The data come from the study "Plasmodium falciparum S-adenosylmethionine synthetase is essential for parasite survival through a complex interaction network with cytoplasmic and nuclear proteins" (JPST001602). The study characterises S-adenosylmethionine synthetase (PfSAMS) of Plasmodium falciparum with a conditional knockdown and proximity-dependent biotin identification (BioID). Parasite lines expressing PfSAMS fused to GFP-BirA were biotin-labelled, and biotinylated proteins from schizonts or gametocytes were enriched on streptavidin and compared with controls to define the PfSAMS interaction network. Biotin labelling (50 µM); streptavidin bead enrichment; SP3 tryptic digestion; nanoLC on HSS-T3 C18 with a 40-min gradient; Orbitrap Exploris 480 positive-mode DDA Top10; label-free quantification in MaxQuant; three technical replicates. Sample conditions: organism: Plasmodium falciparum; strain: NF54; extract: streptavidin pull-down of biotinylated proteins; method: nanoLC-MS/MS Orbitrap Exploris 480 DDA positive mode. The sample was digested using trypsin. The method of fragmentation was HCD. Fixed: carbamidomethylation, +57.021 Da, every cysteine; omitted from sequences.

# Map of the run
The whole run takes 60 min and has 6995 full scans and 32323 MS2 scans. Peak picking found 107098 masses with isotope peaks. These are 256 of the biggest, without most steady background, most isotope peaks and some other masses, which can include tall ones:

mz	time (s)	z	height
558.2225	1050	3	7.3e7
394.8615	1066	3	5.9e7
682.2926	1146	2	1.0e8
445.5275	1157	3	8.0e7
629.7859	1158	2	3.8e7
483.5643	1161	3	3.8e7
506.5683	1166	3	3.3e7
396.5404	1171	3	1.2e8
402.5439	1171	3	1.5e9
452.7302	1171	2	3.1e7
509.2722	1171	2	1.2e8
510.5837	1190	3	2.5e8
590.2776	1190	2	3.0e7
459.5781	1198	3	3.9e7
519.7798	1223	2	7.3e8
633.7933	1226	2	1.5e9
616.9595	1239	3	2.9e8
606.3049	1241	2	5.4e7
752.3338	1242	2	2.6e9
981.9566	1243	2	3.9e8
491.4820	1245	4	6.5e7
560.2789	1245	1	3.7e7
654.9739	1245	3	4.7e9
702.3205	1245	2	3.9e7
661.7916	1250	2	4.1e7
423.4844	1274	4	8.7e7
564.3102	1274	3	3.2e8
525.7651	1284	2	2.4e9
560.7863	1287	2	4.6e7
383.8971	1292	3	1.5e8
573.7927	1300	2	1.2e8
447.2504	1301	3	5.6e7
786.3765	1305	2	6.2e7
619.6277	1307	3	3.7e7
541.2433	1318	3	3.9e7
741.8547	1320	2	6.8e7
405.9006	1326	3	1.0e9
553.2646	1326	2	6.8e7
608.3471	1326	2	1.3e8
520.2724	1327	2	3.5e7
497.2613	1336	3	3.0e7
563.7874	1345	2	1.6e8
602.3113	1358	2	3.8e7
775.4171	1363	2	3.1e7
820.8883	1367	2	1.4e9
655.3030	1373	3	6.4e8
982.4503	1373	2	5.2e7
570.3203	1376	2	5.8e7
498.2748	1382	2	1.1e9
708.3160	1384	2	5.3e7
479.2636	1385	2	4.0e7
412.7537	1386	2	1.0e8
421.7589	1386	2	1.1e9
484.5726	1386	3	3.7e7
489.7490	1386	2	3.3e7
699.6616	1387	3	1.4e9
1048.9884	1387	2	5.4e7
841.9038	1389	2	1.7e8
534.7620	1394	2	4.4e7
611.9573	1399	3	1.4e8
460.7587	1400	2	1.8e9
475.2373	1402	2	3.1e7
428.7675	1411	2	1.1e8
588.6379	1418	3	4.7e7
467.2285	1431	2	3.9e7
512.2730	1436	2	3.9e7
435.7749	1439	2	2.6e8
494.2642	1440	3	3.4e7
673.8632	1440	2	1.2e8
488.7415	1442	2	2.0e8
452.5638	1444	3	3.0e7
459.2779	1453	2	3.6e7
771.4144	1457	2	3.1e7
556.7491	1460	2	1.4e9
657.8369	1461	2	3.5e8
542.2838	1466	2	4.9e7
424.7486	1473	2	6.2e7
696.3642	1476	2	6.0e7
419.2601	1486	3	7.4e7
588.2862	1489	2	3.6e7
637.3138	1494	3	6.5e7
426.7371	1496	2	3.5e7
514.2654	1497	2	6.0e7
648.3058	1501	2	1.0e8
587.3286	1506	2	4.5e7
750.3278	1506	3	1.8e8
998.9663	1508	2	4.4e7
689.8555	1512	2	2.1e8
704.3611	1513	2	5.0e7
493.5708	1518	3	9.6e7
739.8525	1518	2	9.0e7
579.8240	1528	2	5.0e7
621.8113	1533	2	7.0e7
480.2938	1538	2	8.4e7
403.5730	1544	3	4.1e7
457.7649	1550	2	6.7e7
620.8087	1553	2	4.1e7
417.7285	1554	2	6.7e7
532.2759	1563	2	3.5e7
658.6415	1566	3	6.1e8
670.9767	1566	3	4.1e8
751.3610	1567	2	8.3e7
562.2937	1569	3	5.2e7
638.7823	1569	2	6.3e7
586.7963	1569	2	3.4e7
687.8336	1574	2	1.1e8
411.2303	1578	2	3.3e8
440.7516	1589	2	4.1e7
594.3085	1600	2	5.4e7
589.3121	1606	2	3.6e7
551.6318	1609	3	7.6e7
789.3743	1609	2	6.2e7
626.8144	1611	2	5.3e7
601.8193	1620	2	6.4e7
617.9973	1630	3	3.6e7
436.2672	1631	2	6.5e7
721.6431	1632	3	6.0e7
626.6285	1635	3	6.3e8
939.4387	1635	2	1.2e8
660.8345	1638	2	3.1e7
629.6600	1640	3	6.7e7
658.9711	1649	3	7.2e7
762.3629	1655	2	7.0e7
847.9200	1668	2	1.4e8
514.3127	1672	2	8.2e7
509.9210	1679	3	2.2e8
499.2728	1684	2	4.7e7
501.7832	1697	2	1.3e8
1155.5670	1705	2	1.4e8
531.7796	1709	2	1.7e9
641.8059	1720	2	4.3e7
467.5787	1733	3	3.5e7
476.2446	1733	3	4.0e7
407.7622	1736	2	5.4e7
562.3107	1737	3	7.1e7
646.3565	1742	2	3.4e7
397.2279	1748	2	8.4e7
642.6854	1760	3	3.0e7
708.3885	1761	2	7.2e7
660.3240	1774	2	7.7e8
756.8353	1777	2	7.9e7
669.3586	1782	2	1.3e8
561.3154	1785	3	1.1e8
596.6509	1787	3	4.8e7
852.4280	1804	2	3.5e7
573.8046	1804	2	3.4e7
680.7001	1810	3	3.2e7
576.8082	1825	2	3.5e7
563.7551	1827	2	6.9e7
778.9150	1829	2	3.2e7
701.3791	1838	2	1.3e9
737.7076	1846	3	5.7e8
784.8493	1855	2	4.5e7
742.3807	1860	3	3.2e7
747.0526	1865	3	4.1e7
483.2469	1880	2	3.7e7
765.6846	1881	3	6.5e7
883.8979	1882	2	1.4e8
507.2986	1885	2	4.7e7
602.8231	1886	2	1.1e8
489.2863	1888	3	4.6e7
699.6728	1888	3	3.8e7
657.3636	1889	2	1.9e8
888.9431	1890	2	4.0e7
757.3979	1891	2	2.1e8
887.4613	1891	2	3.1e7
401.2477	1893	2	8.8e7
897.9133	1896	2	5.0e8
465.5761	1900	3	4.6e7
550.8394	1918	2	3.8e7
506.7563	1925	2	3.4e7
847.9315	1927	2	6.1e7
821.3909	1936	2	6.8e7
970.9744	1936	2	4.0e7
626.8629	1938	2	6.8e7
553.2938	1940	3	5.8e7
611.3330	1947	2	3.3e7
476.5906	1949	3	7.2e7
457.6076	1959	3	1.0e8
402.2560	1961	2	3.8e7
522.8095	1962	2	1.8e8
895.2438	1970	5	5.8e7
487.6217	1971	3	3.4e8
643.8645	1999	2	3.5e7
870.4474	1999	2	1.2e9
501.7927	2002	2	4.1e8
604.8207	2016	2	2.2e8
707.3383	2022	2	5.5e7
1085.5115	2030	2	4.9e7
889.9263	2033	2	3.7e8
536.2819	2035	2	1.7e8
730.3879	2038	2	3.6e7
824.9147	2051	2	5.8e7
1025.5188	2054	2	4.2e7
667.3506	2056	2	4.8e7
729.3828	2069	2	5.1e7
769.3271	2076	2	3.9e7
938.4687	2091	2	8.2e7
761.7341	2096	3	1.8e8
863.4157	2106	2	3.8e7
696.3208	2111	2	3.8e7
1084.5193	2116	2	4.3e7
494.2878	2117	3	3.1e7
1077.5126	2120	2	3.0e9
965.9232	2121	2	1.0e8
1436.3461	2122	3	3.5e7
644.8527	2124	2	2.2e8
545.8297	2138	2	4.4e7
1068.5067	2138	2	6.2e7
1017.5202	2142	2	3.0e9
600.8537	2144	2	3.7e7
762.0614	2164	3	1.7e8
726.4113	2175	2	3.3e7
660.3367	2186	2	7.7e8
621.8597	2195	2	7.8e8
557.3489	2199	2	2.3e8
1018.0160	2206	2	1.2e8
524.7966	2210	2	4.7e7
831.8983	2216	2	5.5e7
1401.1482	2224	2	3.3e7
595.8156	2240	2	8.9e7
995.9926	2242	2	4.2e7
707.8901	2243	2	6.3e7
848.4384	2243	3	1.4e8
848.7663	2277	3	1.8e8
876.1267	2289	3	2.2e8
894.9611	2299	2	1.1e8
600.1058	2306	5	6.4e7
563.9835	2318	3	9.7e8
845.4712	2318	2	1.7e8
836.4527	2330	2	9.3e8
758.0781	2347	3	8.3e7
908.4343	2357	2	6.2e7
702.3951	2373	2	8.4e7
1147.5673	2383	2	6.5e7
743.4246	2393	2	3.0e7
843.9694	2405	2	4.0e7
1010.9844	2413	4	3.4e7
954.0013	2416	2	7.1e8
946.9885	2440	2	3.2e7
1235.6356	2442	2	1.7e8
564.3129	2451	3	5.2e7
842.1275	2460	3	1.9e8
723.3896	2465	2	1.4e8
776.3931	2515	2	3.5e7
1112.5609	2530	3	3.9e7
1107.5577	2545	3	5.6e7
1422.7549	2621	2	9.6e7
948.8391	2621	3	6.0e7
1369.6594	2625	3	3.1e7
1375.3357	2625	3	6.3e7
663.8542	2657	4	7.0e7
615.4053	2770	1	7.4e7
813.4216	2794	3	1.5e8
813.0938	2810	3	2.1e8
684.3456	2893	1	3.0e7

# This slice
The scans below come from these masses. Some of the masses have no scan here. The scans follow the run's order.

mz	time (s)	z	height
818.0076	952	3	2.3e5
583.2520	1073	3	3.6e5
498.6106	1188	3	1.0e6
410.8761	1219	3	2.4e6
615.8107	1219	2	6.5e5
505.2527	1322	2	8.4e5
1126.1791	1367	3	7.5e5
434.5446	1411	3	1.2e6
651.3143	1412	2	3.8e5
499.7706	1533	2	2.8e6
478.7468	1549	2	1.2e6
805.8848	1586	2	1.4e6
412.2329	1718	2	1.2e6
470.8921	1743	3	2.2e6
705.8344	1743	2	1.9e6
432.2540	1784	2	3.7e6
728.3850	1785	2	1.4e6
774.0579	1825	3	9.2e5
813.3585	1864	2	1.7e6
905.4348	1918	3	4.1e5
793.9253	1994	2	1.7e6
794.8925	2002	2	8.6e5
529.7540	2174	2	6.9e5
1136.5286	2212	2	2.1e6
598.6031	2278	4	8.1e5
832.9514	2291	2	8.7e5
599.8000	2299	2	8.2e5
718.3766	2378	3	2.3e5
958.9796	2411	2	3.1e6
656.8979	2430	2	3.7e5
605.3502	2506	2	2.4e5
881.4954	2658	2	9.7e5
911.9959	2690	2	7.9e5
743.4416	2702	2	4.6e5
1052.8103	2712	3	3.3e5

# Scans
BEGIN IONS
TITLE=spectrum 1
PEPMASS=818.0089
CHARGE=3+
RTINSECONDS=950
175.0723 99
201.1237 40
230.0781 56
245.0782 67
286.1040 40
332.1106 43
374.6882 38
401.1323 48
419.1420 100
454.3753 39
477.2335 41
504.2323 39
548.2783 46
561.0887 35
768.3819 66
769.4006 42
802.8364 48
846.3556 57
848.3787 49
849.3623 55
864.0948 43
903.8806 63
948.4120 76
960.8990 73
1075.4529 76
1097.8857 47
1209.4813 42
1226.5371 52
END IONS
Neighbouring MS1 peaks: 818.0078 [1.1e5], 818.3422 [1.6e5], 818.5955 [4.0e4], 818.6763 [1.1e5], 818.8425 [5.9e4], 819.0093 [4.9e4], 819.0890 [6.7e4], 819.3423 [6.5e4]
Peak labels: 175.0723 b2 | 230.0781 internal ND | 245.0782 internal ED | 286.1040 b3-H2O | 332.1106 internal SED | 401.1323 b4-H2O | 419.1420 b4 | 477.2335 y4 | 768.3819 y6 | 802.8364 y13²⁺ | 846.3556 y14²⁺ | 903.8806 y15²⁺ | 960.8990 y16²⁺ | 1209.4813 y10-NH3 | 1226.5371 y10
Best candidate: SSEDINDSSYQDNNDYKNESK (prob. 90%)

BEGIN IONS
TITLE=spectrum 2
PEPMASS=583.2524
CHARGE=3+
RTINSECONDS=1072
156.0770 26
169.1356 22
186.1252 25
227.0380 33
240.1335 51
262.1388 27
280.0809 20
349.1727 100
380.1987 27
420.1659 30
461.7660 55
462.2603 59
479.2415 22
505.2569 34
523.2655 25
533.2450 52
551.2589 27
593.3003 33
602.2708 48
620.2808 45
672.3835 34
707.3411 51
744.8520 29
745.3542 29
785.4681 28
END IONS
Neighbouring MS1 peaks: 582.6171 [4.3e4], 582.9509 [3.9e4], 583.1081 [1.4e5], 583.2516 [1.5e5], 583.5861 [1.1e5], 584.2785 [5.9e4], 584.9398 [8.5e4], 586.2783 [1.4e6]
Peak labels: 262.1388 y2 | 349.1727 y3 | 420.1659 b4-H2O | 462.2603 y4 | 523.2655 a5 | 533.2450 b5-H2O | 551.2589 b5 | 593.3003 y5 | 620.2808 b6-H2O | 707.3411 y6
Best candidate: EGNHISCNENMISDK (prob. 90%)

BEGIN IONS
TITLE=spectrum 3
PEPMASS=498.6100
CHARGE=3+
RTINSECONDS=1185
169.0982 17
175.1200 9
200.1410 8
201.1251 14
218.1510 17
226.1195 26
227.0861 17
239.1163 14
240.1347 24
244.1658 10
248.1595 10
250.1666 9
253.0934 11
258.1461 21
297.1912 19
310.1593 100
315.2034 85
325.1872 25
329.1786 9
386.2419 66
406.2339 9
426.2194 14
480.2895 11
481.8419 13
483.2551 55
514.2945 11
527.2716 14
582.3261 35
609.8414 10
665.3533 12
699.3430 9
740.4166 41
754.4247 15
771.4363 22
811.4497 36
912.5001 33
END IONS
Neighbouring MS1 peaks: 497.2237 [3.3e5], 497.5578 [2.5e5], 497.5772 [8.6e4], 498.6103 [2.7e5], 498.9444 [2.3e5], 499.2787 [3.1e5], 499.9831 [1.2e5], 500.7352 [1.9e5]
Peak labels: 169.0982 b3-H2O²⁺ | 200.1410 y2-H2O | 201.1251 y2-NH3 | 218.1510 y2 | 226.1195 internal PGA | 240.1347 b2-H2O | 258.1461 b2 | 297.1912 y3-H2O | 315.2034 y3 | 325.1872 internal PGAV | 386.2419 y4 | 406.2339 y6²⁺ | 426.2194 internal AK(+226.08) | 483.2551 b5 | 582.3261 b6 | 609.8414 y11-H2O²⁺ | 740.4166 y5 | 811.4497 y6 | 912.5001 y7
Best candidate: KEPGAVTAK(+226.08)APAK (prob. 90%)

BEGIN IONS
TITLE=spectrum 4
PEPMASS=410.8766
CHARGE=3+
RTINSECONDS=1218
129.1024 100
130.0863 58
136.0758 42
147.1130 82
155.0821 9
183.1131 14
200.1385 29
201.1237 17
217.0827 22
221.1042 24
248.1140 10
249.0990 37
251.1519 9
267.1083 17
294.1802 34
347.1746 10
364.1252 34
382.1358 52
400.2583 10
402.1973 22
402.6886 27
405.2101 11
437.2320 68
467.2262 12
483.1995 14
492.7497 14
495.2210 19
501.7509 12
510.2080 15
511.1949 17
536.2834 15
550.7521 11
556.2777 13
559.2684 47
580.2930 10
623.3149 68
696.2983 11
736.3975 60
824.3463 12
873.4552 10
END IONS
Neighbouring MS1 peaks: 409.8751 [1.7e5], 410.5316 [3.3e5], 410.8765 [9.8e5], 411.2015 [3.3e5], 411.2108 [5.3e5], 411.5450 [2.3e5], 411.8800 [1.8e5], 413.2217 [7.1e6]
Peak labels: 129.1024 y1-H2O | 130.0863 y1-NH3 | 147.1130 y1 | 201.1237 a2 | 248.1140 b4²⁺ | 249.0990 internal EH-H2O | 251.1519 internal HL | 267.1083 internal EH | 294.1802 y2 | 364.1252 internal DEH-H2O | 382.1358 internal DEH | 405.2101 y3-NH3 | 437.2320 y7²⁺ | 467.2262 a4 | 492.7497 y8-H2O²⁺ | 495.2210 b4 | 501.7509 y8²⁺ | 536.2834 y4 | 550.7521 y9-NH3²⁺ | 559.2684 y9²⁺ | 623.3149 y5 | 736.3975 y6 | 873.4552 y7
Best candidate: LDEHLSNQFK (prob. 99%)

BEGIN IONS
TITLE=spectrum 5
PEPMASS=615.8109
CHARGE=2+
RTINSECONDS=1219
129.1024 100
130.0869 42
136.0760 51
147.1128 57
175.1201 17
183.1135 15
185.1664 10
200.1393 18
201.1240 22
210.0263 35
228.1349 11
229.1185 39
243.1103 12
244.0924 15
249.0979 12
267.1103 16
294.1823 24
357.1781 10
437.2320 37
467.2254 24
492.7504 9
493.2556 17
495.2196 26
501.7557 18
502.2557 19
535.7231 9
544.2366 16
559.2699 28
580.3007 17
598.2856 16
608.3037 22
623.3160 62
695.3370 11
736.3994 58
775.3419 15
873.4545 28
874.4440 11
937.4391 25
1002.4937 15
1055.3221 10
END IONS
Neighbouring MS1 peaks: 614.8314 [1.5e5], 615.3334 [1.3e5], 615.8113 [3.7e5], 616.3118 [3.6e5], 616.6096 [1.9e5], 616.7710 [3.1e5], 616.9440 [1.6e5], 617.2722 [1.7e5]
The same neutral mass as scan 4, in a different charge state and at about the same time. Recurring here: scan 4's y1, y2, y5, y6, y7, y7²⁺, y8²⁺ and y9²⁺.
Peak labels: 129.1024 y1-H2O | 130.0869 y1-NH3 | 147.1128 y1 | 201.1240 a2 | 229.1185 b2 | 243.1103 internal NQ | 249.0979 internal EH-H2O | 267.1103 internal EH | 294.1823 y2 | 437.2320 y7²⁺ | 467.2254 a4 | 492.7504 y8-H2O²⁺ | 495.2196 b4 | 501.7557 y8²⁺ | 502.2557 y8²⁺ isotope | 559.2699 y9²⁺ | 608.3037 b5 | 623.3160 y5 | 695.3370 b6 | 736.3994 y6 | 873.4545 y7 | 937.4391 b8 | 1002.4937 y8
Best candidate: LDEHLSNQFK (prob. 99%)

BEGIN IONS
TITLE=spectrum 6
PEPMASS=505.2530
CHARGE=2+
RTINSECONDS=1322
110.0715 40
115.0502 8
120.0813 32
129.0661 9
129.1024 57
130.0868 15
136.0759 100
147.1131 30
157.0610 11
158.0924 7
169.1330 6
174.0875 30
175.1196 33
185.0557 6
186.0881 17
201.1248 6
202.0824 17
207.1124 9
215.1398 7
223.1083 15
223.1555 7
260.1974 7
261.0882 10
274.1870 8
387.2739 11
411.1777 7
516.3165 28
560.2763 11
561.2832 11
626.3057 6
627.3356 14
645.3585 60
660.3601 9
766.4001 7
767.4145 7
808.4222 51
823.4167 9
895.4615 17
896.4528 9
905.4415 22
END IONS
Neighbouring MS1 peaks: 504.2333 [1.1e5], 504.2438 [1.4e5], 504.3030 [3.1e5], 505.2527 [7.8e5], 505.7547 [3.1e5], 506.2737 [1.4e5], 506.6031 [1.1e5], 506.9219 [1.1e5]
Peak labels: 136.0759 immonium Y | 158.0924 y1-NH3 | 174.0875 a2 | 175.1196 y1 | 185.0557 b2-NH3 | 202.0824 b2 | 274.1870 y2 | 387.2739 y3 | 516.3165 y4 | 645.3585 y5 | 808.4222 y6 | 895.4615 y7
Best candidate: NSYEELVR (prob. 99%)

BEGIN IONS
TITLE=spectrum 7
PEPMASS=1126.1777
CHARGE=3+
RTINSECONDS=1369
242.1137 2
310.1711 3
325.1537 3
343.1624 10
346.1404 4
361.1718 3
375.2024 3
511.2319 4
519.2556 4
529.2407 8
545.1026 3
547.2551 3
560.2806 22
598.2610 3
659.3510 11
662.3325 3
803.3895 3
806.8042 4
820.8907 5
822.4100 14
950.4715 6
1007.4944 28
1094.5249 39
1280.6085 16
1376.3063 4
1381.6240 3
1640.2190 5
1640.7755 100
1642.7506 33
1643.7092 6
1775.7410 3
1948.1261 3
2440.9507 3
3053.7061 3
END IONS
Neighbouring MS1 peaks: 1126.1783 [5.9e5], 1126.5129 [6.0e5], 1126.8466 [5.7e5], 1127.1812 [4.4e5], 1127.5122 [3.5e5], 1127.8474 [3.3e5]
Peak labels: no assignments
Best candidate: no peptide assigned

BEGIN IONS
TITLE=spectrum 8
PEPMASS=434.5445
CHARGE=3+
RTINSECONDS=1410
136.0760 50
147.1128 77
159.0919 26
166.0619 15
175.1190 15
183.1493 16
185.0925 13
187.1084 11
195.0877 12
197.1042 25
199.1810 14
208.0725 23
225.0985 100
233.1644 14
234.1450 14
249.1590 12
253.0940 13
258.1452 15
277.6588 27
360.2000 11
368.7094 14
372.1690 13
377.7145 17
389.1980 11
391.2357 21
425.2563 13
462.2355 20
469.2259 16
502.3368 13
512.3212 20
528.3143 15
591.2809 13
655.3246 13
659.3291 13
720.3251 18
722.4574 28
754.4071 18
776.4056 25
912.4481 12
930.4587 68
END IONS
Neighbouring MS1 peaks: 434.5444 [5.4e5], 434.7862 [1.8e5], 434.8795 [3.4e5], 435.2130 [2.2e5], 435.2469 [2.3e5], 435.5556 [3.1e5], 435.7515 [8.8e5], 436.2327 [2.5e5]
Peak labels: 147.1128 y1 | 159.0919 immonium W | 258.1452 y2-H2O | 372.1690 b3 | 462.2355 y3 | 469.2259 b4 | 591.2809 y4 | 720.3251 y5 | 912.4481 y7-H2O | 930.4587 y7
Best candidate: FSHPLEEWEK (prob. 99%)

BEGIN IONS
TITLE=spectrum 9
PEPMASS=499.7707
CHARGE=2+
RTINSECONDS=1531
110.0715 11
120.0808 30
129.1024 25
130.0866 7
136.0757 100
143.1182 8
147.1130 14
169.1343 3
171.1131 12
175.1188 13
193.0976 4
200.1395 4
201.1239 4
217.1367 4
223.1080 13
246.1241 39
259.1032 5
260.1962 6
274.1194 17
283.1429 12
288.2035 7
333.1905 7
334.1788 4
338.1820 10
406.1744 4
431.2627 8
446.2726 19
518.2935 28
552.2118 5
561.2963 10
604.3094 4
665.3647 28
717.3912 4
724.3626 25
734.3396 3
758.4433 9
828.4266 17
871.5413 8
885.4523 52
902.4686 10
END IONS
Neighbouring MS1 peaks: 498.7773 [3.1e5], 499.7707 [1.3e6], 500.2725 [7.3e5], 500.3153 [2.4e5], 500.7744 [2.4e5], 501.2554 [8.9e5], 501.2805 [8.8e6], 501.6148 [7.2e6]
Peak labels: 120.0808 immonium F | 129.1024 y1-H2O | 130.0866 y1-NH3 | 136.0757 immonium Y | 143.1182 a2 | 147.1130 y1 | 171.1131 b2 | 259.1032 internal SGN | 260.1962 y2 | 333.1905 y6²⁺ | 334.1788 b3 | 406.1744 internal FSGN | 431.2627 y4 | 518.2935 y5 | 665.3647 y6 | 828.4266 y7 | 885.4523 y8
Best candidate: IGYFSGNIK (prob. 99%)

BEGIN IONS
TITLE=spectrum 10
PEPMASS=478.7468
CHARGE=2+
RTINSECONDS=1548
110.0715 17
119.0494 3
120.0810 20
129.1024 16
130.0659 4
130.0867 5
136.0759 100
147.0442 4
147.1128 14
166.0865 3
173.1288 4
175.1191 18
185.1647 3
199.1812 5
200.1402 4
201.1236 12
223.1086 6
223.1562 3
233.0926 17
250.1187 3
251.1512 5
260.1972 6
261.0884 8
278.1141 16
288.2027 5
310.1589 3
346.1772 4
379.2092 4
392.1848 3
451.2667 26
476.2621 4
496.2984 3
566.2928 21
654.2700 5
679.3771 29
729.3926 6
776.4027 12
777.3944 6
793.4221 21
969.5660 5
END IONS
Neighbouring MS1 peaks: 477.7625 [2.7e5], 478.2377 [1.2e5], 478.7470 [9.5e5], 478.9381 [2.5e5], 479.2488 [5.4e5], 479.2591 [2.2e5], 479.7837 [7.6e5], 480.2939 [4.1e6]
Peak labels: 136.0759 immonium Y | 175.1191 y1 | 250.1187 a2 | 261.0884 b2-NH3 | 278.1141 b2 | 288.2027 y2 | 392.1848 internal LDY | 451.2667 y3 | 566.2928 y4 | 679.3771 y5 | 776.4027 y6-NH3 | 793.4221 y6
Best candidate: YNLDYIR (prob. 99%)

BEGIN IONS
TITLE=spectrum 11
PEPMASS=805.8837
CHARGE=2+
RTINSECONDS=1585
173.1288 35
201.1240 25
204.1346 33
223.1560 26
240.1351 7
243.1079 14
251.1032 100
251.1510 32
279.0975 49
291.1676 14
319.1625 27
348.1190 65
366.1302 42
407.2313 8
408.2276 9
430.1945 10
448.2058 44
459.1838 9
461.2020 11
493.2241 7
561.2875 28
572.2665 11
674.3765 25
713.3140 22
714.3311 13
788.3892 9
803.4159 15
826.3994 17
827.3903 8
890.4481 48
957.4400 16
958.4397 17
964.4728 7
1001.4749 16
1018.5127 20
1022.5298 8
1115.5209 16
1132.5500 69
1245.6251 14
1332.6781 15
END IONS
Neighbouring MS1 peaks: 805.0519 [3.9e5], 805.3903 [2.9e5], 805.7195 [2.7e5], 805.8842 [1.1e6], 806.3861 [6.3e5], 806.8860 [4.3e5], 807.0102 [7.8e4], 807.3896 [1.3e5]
Peak labels: 173.1288 internal SI-CO | 201.1240 internal SI | 204.1346 y2 | 243.1079 internal NQ | 251.1032 a2 | 279.0975 b2 | 319.1625 y3 | 348.1190 b3-H2O | 366.1302 b3 | 430.1945 y4-H2O | 448.2058 y4 | 459.1838 internal NQSE | 461.2020 b4-H2O | 561.2875 y5 | 674.3765 y6 | 803.4159 y7 | 890.4481 y8 | 1001.4749 y9-NH3 | 1018.5127 y9 | 1115.5209 y10-NH3 | 1132.5500 y10 | 1245.6251 y11 | 1332.6781 y12
Best candidate: DYSINQSELIEDGK (prob. 99%)

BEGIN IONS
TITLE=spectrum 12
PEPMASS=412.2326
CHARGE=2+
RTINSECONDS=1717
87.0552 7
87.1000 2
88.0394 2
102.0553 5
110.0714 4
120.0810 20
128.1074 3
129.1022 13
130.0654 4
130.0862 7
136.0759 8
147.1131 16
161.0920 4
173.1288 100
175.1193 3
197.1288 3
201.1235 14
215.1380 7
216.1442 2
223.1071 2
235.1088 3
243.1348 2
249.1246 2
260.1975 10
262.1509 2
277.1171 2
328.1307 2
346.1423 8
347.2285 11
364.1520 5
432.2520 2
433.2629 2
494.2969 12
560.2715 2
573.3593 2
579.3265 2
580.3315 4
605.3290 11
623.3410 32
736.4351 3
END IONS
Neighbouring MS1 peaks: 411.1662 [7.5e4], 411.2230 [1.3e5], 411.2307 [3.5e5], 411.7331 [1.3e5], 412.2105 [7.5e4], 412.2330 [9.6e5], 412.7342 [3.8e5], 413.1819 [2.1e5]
Peak labels: 102.0553 immonium E | 120.0810 immonium F | 129.1022 y1-H2O | 130.0862 y1-NH3 | 147.1131 y1 | 173.1288 a2 | 201.1235 b2 | 215.1380 internal LE-CO | 235.1088 internal FS | 243.1348 internal LE | 249.1246 internal EF-CO | 260.1975 y2 | 277.1171 internal EF | 346.1423 internal EFS-H2O | 347.2285 y3 | 364.1520 internal EFS | 494.2969 y4 | 605.3290 y5-H2O | 623.3410 y5
Best candidate: SLEFSLK (prob. 99%)

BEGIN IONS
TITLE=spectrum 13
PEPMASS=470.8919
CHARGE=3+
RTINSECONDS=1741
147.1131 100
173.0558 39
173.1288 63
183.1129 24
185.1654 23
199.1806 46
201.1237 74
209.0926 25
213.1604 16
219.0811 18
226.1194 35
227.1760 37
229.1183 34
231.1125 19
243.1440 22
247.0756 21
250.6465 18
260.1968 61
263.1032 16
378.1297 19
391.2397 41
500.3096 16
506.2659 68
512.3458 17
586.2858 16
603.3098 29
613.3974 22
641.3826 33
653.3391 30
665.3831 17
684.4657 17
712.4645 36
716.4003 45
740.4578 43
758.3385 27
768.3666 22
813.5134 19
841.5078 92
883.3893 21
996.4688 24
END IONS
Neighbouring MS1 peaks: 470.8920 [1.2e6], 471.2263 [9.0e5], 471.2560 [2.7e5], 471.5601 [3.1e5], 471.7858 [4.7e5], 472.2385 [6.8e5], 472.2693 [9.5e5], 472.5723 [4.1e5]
Peak labels: 147.1131 y1 | 173.0558 b2 | 260.1968 y2 | 378.1297 internal DDF | 391.2397 y3 | 506.2659 y4 | 653.3391 y5 | 758.3385 b7 | 768.3666 y6 | 883.3893 y7 | 996.4688 y8
Best candidate: GDNKLDDFDMLK (prob. 99%)

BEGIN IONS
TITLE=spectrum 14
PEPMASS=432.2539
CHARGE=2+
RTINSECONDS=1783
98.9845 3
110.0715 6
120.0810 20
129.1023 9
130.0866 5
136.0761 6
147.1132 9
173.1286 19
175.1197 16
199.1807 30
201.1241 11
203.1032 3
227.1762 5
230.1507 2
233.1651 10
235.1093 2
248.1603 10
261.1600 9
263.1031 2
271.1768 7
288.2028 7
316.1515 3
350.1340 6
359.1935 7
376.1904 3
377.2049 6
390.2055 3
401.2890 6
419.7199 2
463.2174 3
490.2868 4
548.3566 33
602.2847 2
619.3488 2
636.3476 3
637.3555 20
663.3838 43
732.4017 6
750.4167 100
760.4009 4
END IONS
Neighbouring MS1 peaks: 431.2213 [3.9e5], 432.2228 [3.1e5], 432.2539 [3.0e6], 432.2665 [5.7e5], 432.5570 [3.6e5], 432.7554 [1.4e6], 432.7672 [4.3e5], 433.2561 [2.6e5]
Peak labels: 120.0810 immonium F | 173.1286 a2 | 175.1197 y1 | 199.1807 internal IL-CO | 201.1241 b2 | 227.1762 internal IL | 233.1651 internal FI-CO | 235.1093 internal DF-CO | 261.1600 internal FI | 263.1031 internal DF | 271.1768 y2-NH3 | 288.2028 y2 | 316.1515 b3 | 350.1340 internal SDF | 376.1904 internal DFI | 401.2890 y3 | 463.2174 b4 | 548.3566 y4 | 663.3838 y5 | 732.4017 y6-H2O | 750.4167 y6
Best candidate: ISDFILR (prob. 99%)

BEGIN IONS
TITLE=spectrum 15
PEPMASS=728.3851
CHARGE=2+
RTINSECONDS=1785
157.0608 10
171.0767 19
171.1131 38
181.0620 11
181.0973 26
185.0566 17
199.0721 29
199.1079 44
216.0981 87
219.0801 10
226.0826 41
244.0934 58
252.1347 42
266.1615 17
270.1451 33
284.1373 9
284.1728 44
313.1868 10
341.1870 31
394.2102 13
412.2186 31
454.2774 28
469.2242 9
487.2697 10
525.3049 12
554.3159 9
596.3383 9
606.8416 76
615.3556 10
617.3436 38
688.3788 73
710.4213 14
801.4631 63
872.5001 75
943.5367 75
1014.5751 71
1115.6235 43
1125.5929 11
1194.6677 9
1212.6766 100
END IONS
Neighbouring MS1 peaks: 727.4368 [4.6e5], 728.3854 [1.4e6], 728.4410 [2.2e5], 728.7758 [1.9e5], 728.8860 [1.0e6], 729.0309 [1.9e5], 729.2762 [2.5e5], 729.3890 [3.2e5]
Peak labels: 171.1131 internal GL | 181.0973 internal PT-H2O | 199.1079 internal PT | 216.0981 a2 | 226.0826 b2-H2O | 244.0934 b2 | 252.1347 internal PTA-H2O | 266.1615 y2-H2O | 270.1451 internal PTA | 284.1728 y2 | 412.2186 internal PTAAA | 454.2774 y4 | 525.3049 internal PTAAAI | 606.8416 y12²⁺ | 617.3436 y5 | 688.3788 y6 | 801.4631 y7 | 872.5001 y8 | 943.5367 y9 | 1014.5751 y10 | 1115.6235 y11 | 1194.6677 y12-H2O | 1212.6766 y12
Best candidate: NEPTAAAIAYGLHK (prob. 99%)

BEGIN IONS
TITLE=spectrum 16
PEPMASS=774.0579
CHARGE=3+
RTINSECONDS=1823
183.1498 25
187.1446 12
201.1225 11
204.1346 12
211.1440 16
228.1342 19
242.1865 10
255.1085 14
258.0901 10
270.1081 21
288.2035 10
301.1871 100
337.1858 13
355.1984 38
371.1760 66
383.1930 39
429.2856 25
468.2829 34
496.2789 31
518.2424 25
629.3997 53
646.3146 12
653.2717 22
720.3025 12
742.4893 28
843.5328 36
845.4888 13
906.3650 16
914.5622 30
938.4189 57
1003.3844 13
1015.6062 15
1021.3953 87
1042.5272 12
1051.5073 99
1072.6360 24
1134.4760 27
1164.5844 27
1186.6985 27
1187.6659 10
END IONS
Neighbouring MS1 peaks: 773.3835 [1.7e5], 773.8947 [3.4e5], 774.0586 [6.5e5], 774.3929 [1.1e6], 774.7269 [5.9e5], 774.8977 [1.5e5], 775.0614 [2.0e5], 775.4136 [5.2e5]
Peak labels: 183.1498 internal PI-CO | 201.1225 internal IS | 204.1346 y2 | 211.1440 internal PI | 228.1342 internal IN | 242.1865 internal LK | 258.0901 b2 | 301.1871 y3 | 371.1760 b3 | 429.2856 y4 | 518.2424 b4 | 629.3997 y6 | 720.3025 b6 | 742.4893 y7 | 843.5328 y8 | 906.3650 b8 | 914.5622 y9 | 1003.3844 b9-H2O | 1015.6062 y10 | 1021.3953 b9 | 1072.6360 y11 | 1134.4760 b10
Best candidate: CPIFSDGEDINGTATISLKPGK (prob. 95%)

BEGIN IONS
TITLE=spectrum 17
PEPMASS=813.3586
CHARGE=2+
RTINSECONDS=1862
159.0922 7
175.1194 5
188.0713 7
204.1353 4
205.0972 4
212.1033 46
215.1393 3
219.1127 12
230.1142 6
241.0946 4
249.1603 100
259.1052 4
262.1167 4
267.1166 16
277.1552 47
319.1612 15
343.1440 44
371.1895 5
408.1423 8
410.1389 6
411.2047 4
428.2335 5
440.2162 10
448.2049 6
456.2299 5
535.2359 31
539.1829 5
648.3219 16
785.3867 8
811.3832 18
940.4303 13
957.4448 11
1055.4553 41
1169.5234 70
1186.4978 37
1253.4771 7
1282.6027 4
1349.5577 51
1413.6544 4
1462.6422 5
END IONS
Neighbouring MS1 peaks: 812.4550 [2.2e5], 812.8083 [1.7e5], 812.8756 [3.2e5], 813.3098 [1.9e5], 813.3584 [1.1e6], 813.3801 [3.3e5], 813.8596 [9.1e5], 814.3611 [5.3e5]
Peak labels: 249.1603 a2 | 277.1552 b2 | 319.1612 y3 | 408.1423 internal DEY | 410.1389 internal YMD | 440.2162 b3 | 448.2049 y4 | 535.2359 y5 | 539.1829 internal YMDE | 648.3219 y6 | 811.3832 y7 | 940.4303 y8 | 1055.4553 y9 | 1186.4978 y10 | 1349.5577 y11 | 1462.6422 y12
Best candidate: YLYMDEYLSEGDK (prob. 99%)

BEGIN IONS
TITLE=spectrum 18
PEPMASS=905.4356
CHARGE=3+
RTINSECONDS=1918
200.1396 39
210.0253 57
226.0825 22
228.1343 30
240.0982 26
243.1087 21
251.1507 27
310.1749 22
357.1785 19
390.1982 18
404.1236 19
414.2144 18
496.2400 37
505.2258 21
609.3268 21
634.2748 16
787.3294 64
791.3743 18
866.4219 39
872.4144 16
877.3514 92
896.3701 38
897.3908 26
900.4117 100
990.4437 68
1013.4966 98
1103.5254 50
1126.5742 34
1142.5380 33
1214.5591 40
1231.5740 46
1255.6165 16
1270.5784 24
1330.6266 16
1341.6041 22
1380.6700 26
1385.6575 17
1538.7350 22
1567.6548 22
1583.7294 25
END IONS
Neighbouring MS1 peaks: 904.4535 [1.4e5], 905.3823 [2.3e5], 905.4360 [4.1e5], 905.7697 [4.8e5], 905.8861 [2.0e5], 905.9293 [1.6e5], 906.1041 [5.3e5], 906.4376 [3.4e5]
Peak labels: 200.1396 internal VQ-CO | 228.1343 internal VQ | 243.1087 internal QN | 251.1507 b2 | 357.1785 internal INE | 390.1982 y3 | 414.2144 b3 | 505.2258 y4 | 634.2748 y5 | 787.3294 b6 | 872.4144 a7 | 877.3514 y7 | 900.4117 b7 | 990.4437 y8 | 1013.4966 b8 | 1103.5254 y9 | 1142.5380 b9 | 1214.5591 y10-NH3 | 1231.5740 y10
Best candidate: IHYDEEIIEQNVQLINEEDNEK (prob. 99%)

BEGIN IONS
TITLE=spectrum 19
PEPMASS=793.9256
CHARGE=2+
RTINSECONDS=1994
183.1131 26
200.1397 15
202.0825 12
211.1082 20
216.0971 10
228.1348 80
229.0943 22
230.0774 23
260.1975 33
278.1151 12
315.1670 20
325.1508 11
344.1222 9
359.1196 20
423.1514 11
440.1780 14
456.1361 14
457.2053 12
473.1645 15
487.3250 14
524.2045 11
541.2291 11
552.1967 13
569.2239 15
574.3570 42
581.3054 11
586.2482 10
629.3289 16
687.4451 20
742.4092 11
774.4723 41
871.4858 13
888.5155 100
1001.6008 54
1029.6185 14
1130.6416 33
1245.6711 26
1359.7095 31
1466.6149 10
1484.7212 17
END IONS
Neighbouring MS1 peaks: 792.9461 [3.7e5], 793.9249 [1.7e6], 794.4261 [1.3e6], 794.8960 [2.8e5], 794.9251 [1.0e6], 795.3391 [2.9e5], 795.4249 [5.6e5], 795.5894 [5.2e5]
Peak labels: 200.1397 a2 | 202.0825 internal NS | 211.1082 b2-NH3 | 228.1348 b2 | 229.0943 internal NN | 230.0774 internal ND | 260.1975 y2 | 315.1670 internal INS | 325.1508 b3-NH3 | 344.1222 internal NND | 359.1196 internal NDE | 440.1780 b4-NH3 | 457.2053 b4 | 473.1645 internal NNDE | 487.3250 y4 | 569.2239 b5-NH3 | 574.3570 y5 | 586.2482 b5 | 687.4451 y6 | 774.4723 y7 | 871.4858 y8-NH3 | 888.5155 y8 | 1001.6008 y9 | 1130.6416 y10 | 1245.6711 y11 | 1359.7095 y12
Best candidate: LNNDEINSISNIIK (prob. 99%)

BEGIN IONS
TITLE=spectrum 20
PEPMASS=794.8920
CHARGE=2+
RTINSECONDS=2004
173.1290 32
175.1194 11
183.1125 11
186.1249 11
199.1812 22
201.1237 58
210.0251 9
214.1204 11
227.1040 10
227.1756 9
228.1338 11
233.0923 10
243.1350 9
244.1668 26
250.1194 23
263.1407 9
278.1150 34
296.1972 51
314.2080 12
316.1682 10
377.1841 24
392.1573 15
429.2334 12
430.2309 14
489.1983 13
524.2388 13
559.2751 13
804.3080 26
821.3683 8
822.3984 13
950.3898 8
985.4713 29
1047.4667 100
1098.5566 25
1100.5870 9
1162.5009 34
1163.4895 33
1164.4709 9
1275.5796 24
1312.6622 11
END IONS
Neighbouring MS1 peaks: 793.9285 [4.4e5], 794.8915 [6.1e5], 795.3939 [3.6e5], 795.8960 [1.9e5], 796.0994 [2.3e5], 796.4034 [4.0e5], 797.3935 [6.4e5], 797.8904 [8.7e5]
Peak labels: 173.1290 a2 | 183.1125 b2-H2O | 199.1812 internal IL-CO | 201.1237 b2 | 227.1040 internal PE | 227.1756 internal IL | 244.1668 y2 | 296.1972 b3-H2O | 314.2080 b3 | 429.2334 internal SILD | 430.2309 y4 | 489.1983 internal DPEF | 524.2388 y9²⁺ | 559.2751 y5 | 821.3683 y7 | 1047.4667 y9 | 1162.5009 y10 | 1275.5796 y11
Best candidate: ISILDPEFDEGEPK (prob. 99%)

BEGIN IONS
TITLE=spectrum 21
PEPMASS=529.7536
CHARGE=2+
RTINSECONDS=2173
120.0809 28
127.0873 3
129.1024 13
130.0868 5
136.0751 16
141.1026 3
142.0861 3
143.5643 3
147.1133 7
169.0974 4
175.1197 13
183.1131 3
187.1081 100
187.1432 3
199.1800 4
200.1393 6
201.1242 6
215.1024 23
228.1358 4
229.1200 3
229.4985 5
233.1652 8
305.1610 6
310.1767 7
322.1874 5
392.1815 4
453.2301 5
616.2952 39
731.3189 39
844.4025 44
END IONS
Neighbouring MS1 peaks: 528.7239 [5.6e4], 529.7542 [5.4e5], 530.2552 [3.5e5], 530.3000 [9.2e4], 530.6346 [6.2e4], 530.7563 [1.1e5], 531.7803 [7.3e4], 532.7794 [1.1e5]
Peak labels: 120.0809 immonium F | 136.0751 immonium Y | 175.1197 y1 | 187.1081 a2 | 201.1242 internal LD-CO | 215.1024 b2 | 229.1200 internal LD | 305.1610 y2-NH3 | 310.1767 b3-H2O | 322.1874 y2 | 392.1815 internal LDY | 453.2301 y3 | 616.2952 y4 | 731.3189 y5 | 844.4025 y6
Best candidate: DVLDYMFR (prob. 99%)

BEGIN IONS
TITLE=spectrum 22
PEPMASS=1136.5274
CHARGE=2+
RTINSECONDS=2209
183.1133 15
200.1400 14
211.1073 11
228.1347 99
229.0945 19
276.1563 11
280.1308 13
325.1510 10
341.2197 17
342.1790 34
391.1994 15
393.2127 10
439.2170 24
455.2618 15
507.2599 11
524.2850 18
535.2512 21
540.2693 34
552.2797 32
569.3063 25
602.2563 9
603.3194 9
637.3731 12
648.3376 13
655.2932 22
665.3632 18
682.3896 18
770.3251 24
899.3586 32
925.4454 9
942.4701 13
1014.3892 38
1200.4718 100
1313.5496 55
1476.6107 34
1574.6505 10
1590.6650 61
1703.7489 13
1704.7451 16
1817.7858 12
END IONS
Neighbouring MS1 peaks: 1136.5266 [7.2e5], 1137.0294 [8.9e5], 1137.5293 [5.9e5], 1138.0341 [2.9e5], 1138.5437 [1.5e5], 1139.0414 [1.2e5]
Peak labels: 200.1400 a2 | 211.1073 b2-NH3 | 228.1347 b2 | 229.0945 internal NN | 276.1563 y2 | 341.2197 b3 | 342.1790 internal NLN | 391.1994 internal INY | 439.2170 y3 | 455.2618 b4 | 540.2693 y4 | 552.2797 b5-NH3 | 569.3063 b5 | 655.2932 y5 | 665.3632 b6-NH3 | 682.3896 b6 | 770.3251 y6 | 899.3586 y7 | 942.4701 b8-NH3 | 1014.3892 y8 | 1200.4718 y9 | 1313.5496 y10 | 1476.6107 y11 | 1590.6650 y12 | 1703.7489 y13 | 1704.7451 y13 isotope | 1817.7858 y14
Best candidate: LNLNNINYIWDEDDTYEK (prob. 99%)

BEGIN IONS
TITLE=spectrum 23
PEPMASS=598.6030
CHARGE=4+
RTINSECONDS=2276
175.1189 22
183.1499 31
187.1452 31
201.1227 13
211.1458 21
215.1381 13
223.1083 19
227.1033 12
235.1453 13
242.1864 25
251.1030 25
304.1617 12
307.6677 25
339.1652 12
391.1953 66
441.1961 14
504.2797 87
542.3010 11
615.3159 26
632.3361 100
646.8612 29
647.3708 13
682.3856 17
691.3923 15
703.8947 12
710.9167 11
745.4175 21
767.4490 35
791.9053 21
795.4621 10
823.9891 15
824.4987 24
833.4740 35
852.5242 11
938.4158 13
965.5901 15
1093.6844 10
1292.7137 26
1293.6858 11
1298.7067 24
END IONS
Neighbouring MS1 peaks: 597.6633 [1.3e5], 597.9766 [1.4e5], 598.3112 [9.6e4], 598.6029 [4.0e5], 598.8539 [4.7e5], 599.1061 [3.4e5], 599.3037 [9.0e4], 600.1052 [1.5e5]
Peak labels: 175.1189 y1 | 183.1499 internal PI-CO | 187.1452 internal IT-CO | 201.1227 internal IS | 211.1458 internal PI | 215.1381 internal IT | 227.1033 internal PE | 242.1864 b2 | 304.1617 y2 | 307.6677 y5-H2O²⁺ | 391.1953 y3 | 441.1961 internal PEVD | 504.2797 y4 | 615.3159 y5-NH3 | 632.3361 y5 | 647.3708 y17³⁺ | 745.4175 y6 | 767.4490 b14²⁺ | 823.9891 b15²⁺ | 852.5242 b8 | 965.5901 b9 | 1093.6844 b10 | 1298.7067 y11
Best candidate: LKPITEGLLKPEVDLLQISER (prob. 99%)

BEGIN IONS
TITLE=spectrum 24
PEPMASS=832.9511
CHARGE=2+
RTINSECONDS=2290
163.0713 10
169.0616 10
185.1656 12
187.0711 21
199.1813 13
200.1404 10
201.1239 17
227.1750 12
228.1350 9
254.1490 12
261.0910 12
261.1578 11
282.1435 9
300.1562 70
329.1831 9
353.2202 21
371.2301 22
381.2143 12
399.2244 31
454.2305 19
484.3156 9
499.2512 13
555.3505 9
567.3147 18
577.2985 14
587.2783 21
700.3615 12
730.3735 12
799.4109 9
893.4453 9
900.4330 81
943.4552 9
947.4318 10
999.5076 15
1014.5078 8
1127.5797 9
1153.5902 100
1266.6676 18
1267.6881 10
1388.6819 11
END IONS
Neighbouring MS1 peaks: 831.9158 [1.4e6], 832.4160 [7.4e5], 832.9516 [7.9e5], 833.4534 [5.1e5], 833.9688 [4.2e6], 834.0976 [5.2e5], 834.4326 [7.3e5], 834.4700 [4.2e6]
Peak labels: 169.0616 b2-H2O | 187.0711 b2 | 200.1404 internal LN-CO | 228.1350 internal LN | 261.1578 y2 | 282.1435 b3-H2O | 300.1562 b3 | 371.2301 a4 | 381.2143 b4-H2O | 399.2244 b4 | 454.2305 internal PLNE | 567.3147 internal PLNEI | 577.2985 y9²⁺ | 587.2783 y4 | 700.3615 y5 | 730.3735 internal PLNEIY | 943.4552 y7 | 1153.5902 y9 | 1266.6676 y10
Best candidate: EGLVIPLNEIYYNK (prob. 99%)

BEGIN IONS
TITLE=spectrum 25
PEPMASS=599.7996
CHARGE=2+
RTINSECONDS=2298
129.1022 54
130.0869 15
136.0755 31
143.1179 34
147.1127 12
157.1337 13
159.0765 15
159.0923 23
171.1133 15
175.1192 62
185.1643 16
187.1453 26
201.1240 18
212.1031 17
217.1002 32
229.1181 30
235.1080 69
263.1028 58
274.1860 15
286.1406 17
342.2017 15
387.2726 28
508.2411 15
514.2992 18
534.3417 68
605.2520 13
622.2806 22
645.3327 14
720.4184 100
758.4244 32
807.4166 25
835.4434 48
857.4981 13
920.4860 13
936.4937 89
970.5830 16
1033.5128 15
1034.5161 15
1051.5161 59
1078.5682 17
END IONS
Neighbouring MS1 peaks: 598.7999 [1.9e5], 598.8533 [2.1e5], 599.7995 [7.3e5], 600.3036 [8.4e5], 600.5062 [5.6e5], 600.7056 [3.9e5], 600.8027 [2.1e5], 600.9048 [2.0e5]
Peak labels: 159.0923 immonium W | 175.1192 y1 | 235.1080 a2 | 263.1028 b2 | 274.1860 y2 | 387.2726 y3 | 534.3417 y4 | 720.4184 y5 | 835.4434 y6 | 936.4937 y7 | 1033.5128 y8-H2O | 1034.5161 y8-H2O isotope | 1051.5161 y8
Best candidate: FDTDWFIVR (prob. 99%)

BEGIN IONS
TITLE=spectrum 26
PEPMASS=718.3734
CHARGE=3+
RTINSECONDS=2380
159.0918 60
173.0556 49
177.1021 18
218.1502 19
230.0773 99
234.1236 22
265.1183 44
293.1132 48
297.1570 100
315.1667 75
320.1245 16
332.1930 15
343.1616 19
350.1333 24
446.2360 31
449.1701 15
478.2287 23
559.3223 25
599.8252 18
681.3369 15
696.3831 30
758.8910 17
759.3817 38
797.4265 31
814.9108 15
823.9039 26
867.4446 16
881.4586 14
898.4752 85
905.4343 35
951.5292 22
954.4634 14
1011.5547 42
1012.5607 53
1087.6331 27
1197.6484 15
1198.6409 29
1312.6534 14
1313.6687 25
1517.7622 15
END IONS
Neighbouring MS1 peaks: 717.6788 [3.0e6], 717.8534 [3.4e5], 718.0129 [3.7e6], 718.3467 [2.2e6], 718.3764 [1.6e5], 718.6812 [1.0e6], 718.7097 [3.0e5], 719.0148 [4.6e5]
Peak labels: 681.3369 y5 | 867.4446 y7 | 951.5292 b9 | 954.4634 y8
Best candidate: LGIDRPAIDFTSSVCNFLK (prob. 60%)
Probably co-isolated: GDGLYEGFDWLTTHLNNAK/3 at m/z 717.68, with 173.0556 b2 | 218.1502 y2 | 230.0773 b3 | 332.1930 y3 | 343.1616 b4 | 446.2360 y4 | 559.3223 y5 | 696.3831 y6 | 797.4265 y7 | 898.4752 y8 | 1011.5547 y9

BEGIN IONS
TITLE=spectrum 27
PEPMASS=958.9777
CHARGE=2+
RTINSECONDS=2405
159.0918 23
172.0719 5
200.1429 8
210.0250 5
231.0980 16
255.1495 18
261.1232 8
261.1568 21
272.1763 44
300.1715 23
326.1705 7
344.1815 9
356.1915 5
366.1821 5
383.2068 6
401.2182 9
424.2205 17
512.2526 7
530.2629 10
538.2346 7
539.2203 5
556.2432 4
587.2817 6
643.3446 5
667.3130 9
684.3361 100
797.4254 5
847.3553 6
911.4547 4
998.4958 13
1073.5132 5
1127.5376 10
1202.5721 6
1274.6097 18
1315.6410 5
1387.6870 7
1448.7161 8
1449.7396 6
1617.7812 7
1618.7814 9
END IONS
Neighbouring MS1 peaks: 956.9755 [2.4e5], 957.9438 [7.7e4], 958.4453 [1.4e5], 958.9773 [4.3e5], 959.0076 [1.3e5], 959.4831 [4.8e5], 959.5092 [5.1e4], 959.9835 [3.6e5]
Peak labels: 159.0918 immonium W | 231.0980 internal TE | 261.1232 internal PY | 261.1568 y2 | 272.1763 a2 | 300.1715 b2 | 326.1705 internal LTE-H2O | 344.1815 internal LTE | 383.2068 b3-H2O | 401.2182 b3 | 424.2205 y3 | 512.2526 b4-H2O | 530.2629 b4 | 587.2817 y4 | 643.3446 b5 | 667.3130 y5-NH3 | 684.3361 y5 | 797.4254 y6 | 911.4547 y7 | 998.4958 y8 | 1127.5376 y9 | 1274.6097 y10 | 1387.6870 y11 | 1617.7812 y13 | 1618.7814 y13 isotope
Best candidate: WLTEIFESNIPYYNK (prob. 99%)

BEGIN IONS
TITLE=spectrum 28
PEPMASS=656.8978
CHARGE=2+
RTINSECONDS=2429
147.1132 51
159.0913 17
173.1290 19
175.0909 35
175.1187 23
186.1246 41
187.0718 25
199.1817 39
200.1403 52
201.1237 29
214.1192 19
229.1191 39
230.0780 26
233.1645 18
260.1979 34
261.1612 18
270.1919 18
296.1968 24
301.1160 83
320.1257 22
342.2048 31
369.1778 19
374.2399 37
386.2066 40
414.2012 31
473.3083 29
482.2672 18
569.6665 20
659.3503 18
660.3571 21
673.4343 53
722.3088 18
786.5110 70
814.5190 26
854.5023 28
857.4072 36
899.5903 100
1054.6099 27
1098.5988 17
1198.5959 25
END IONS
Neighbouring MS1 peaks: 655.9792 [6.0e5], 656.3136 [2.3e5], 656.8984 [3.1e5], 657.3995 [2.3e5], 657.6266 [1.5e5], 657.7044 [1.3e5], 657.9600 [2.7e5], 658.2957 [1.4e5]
Peak labels: 147.1132 y1 | 187.0718 b2 | 260.1979 y2 | 301.1160 b3 | 374.2399 y3 | 386.2066 a4 | 414.2012 b4 | 473.3083 y4 | 673.4343 y6 | 786.5110 y7 | 899.5903 y8
Best candidate: ADNILISIVNIK (prob. 99%)

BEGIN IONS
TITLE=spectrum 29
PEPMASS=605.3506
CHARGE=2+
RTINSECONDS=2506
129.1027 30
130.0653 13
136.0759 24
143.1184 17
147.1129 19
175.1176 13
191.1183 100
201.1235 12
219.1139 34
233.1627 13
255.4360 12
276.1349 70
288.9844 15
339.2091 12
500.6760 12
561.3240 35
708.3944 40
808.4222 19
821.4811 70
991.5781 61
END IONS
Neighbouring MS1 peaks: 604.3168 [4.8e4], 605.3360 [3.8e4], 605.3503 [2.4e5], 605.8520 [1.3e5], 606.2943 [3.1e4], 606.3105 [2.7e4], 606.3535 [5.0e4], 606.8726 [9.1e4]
Peak labels: 129.1027 y1-H2O | 147.1129 y1 | 191.1183 a2 | 219.1139 b2 | 276.1349 b3 | 561.3240 y5 | 708.3944 y6 | 821.4811 y7 | 991.5781 y9
Best candidate: AFGILFSDIVK (prob. 99%)

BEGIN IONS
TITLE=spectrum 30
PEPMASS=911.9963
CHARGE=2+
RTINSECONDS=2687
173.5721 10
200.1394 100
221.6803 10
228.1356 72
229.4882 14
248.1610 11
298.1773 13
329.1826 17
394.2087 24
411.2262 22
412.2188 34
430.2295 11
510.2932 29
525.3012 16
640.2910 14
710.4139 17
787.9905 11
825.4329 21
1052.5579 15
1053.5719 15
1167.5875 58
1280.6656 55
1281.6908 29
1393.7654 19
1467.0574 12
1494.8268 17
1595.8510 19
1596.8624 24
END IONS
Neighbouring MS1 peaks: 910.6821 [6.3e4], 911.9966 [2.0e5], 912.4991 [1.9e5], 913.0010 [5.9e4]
Peak labels: 200.1394 a2 | 228.1356 b2 | 248.1610 y2 | 329.1826 b3 | 411.2262 y3 | 412.2188 b4-H2O | 430.2295 b4 | 510.2932 y4 | 525.3012 b5-H2O | 710.4139 y6 | 825.4329 y7 | 1052.5579 y9 | 1167.5875 y10 | 1280.6656 y11 | 1393.7654 y12 | 1494.8268 y13 | 1595.8510 y14 | 1596.8624 y14 isotope
Best candidate: NITTLIDNIDSIVYTK (prob. 99%)

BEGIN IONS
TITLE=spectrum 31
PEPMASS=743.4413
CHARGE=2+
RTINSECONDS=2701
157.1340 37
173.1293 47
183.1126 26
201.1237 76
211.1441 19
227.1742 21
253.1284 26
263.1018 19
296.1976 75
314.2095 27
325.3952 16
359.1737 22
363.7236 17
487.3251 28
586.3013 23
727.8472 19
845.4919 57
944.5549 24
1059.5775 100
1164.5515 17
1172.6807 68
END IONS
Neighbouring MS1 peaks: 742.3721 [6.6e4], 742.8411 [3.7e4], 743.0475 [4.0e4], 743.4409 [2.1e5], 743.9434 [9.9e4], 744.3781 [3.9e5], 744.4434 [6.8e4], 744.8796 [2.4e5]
Peak labels: 173.1293 a2 | 183.1126 b2-H2O | 201.1237 b2 | 227.1742 internal IL | 296.1976 b3-H2O | 314.2095 b3 | 359.1737 internal NMI | 487.3251 y4 | 845.4919 y7 | 944.5549 y8 | 1059.5775 y9 | 1172.6807 y10
Best candidate: LSILDVNMINIIK (prob. 99%)

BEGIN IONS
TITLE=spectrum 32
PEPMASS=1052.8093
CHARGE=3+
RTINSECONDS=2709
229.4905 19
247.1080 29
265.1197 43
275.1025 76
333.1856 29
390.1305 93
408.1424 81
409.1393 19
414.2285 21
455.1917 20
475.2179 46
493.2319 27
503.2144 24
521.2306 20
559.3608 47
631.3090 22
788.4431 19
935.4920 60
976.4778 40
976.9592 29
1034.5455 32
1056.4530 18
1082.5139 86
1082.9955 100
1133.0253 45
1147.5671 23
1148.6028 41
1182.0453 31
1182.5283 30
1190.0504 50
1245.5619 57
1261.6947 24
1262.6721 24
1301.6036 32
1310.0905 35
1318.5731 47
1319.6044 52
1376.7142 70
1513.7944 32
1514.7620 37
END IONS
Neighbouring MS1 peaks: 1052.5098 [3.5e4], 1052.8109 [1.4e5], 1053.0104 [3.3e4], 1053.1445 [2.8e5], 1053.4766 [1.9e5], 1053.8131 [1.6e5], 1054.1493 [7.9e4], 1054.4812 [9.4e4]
Peak labels: 265.1197 a2 | 275.1025 b2-H2O | 333.1856 y3 | 390.1305 b3-H2O | 408.1424 b3 | 493.2319 a4 | 503.2144 b4-H2O | 521.2306 b4 | 559.3608 y5 | 935.4920 y8 | 976.4778 y16²⁺ | 1034.5455 y9 | 1082.5139 y18²⁺ | 1133.0253 y19²⁺ | 1148.6028 y10 | 1190.0504 y20²⁺ | 1245.5619 y21-NH3²⁺ | 1261.6947 y11 | 1310.0905 y22-NH3²⁺ | 1318.5731 y22²⁺ | 1376.7142 y12 | 1513.7944 y13
Best candidate: EYDIEQNTPDCMFHDLNVFNDILSAR (prob. 99%)

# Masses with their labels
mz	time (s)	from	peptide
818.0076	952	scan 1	SSEDINDSSYQDNNDYKNESK
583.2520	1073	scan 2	EGNHISCNENMISDK
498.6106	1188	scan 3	KEPGAVTAK(+226.08)APAK
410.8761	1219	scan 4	LDEHLSNQFK
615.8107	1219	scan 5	LDEHLSNQFK
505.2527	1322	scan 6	NSYEELVR
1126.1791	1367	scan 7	unlabelled
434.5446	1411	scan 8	FSHPLEEWEK
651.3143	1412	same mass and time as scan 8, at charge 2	FSHPLEEWEK
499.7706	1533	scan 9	IGYFSGNIK
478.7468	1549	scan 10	YNLDYIR
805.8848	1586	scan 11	DYSINQSELIEDGK
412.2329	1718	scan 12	SLEFSLK
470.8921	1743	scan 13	GDNKLDDFDMLK
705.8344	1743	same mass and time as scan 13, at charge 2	GDNKLDDFDMLK
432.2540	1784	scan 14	ISDFILR
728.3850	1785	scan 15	NEPTAAAIAYGLHK
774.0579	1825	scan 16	CPIFSDGEDINGTATISLKPGK
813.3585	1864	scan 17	YLYMDEYLSEGDK
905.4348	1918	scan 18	IHYDEEIIEQNVQLINEEDNEK
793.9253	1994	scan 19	LNNDEINSISNIIK
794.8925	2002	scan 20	ISILDPEFDEGEPK
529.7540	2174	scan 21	DVLDYMFR
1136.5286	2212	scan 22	LNLNNINYIWDEDDTYEK
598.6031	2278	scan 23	LKPITEGLLKPEVDLLQISER
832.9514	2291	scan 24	EGLVIPLNEIYYNK
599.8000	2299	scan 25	FDTDWFIVR
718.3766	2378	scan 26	LGIDRPAIDFTSSVCNFLK (uncertain)
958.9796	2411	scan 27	WLTEIFESNIPYYNK
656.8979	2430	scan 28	ADNILISIVNIK
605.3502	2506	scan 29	AFGILFSDIVK
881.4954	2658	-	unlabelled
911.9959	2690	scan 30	NITTLIDNIDSIVYTK
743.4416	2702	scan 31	LSILDVNMINIIK
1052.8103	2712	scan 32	EYDIEQNTPDCMFHDLNVFNDILSAR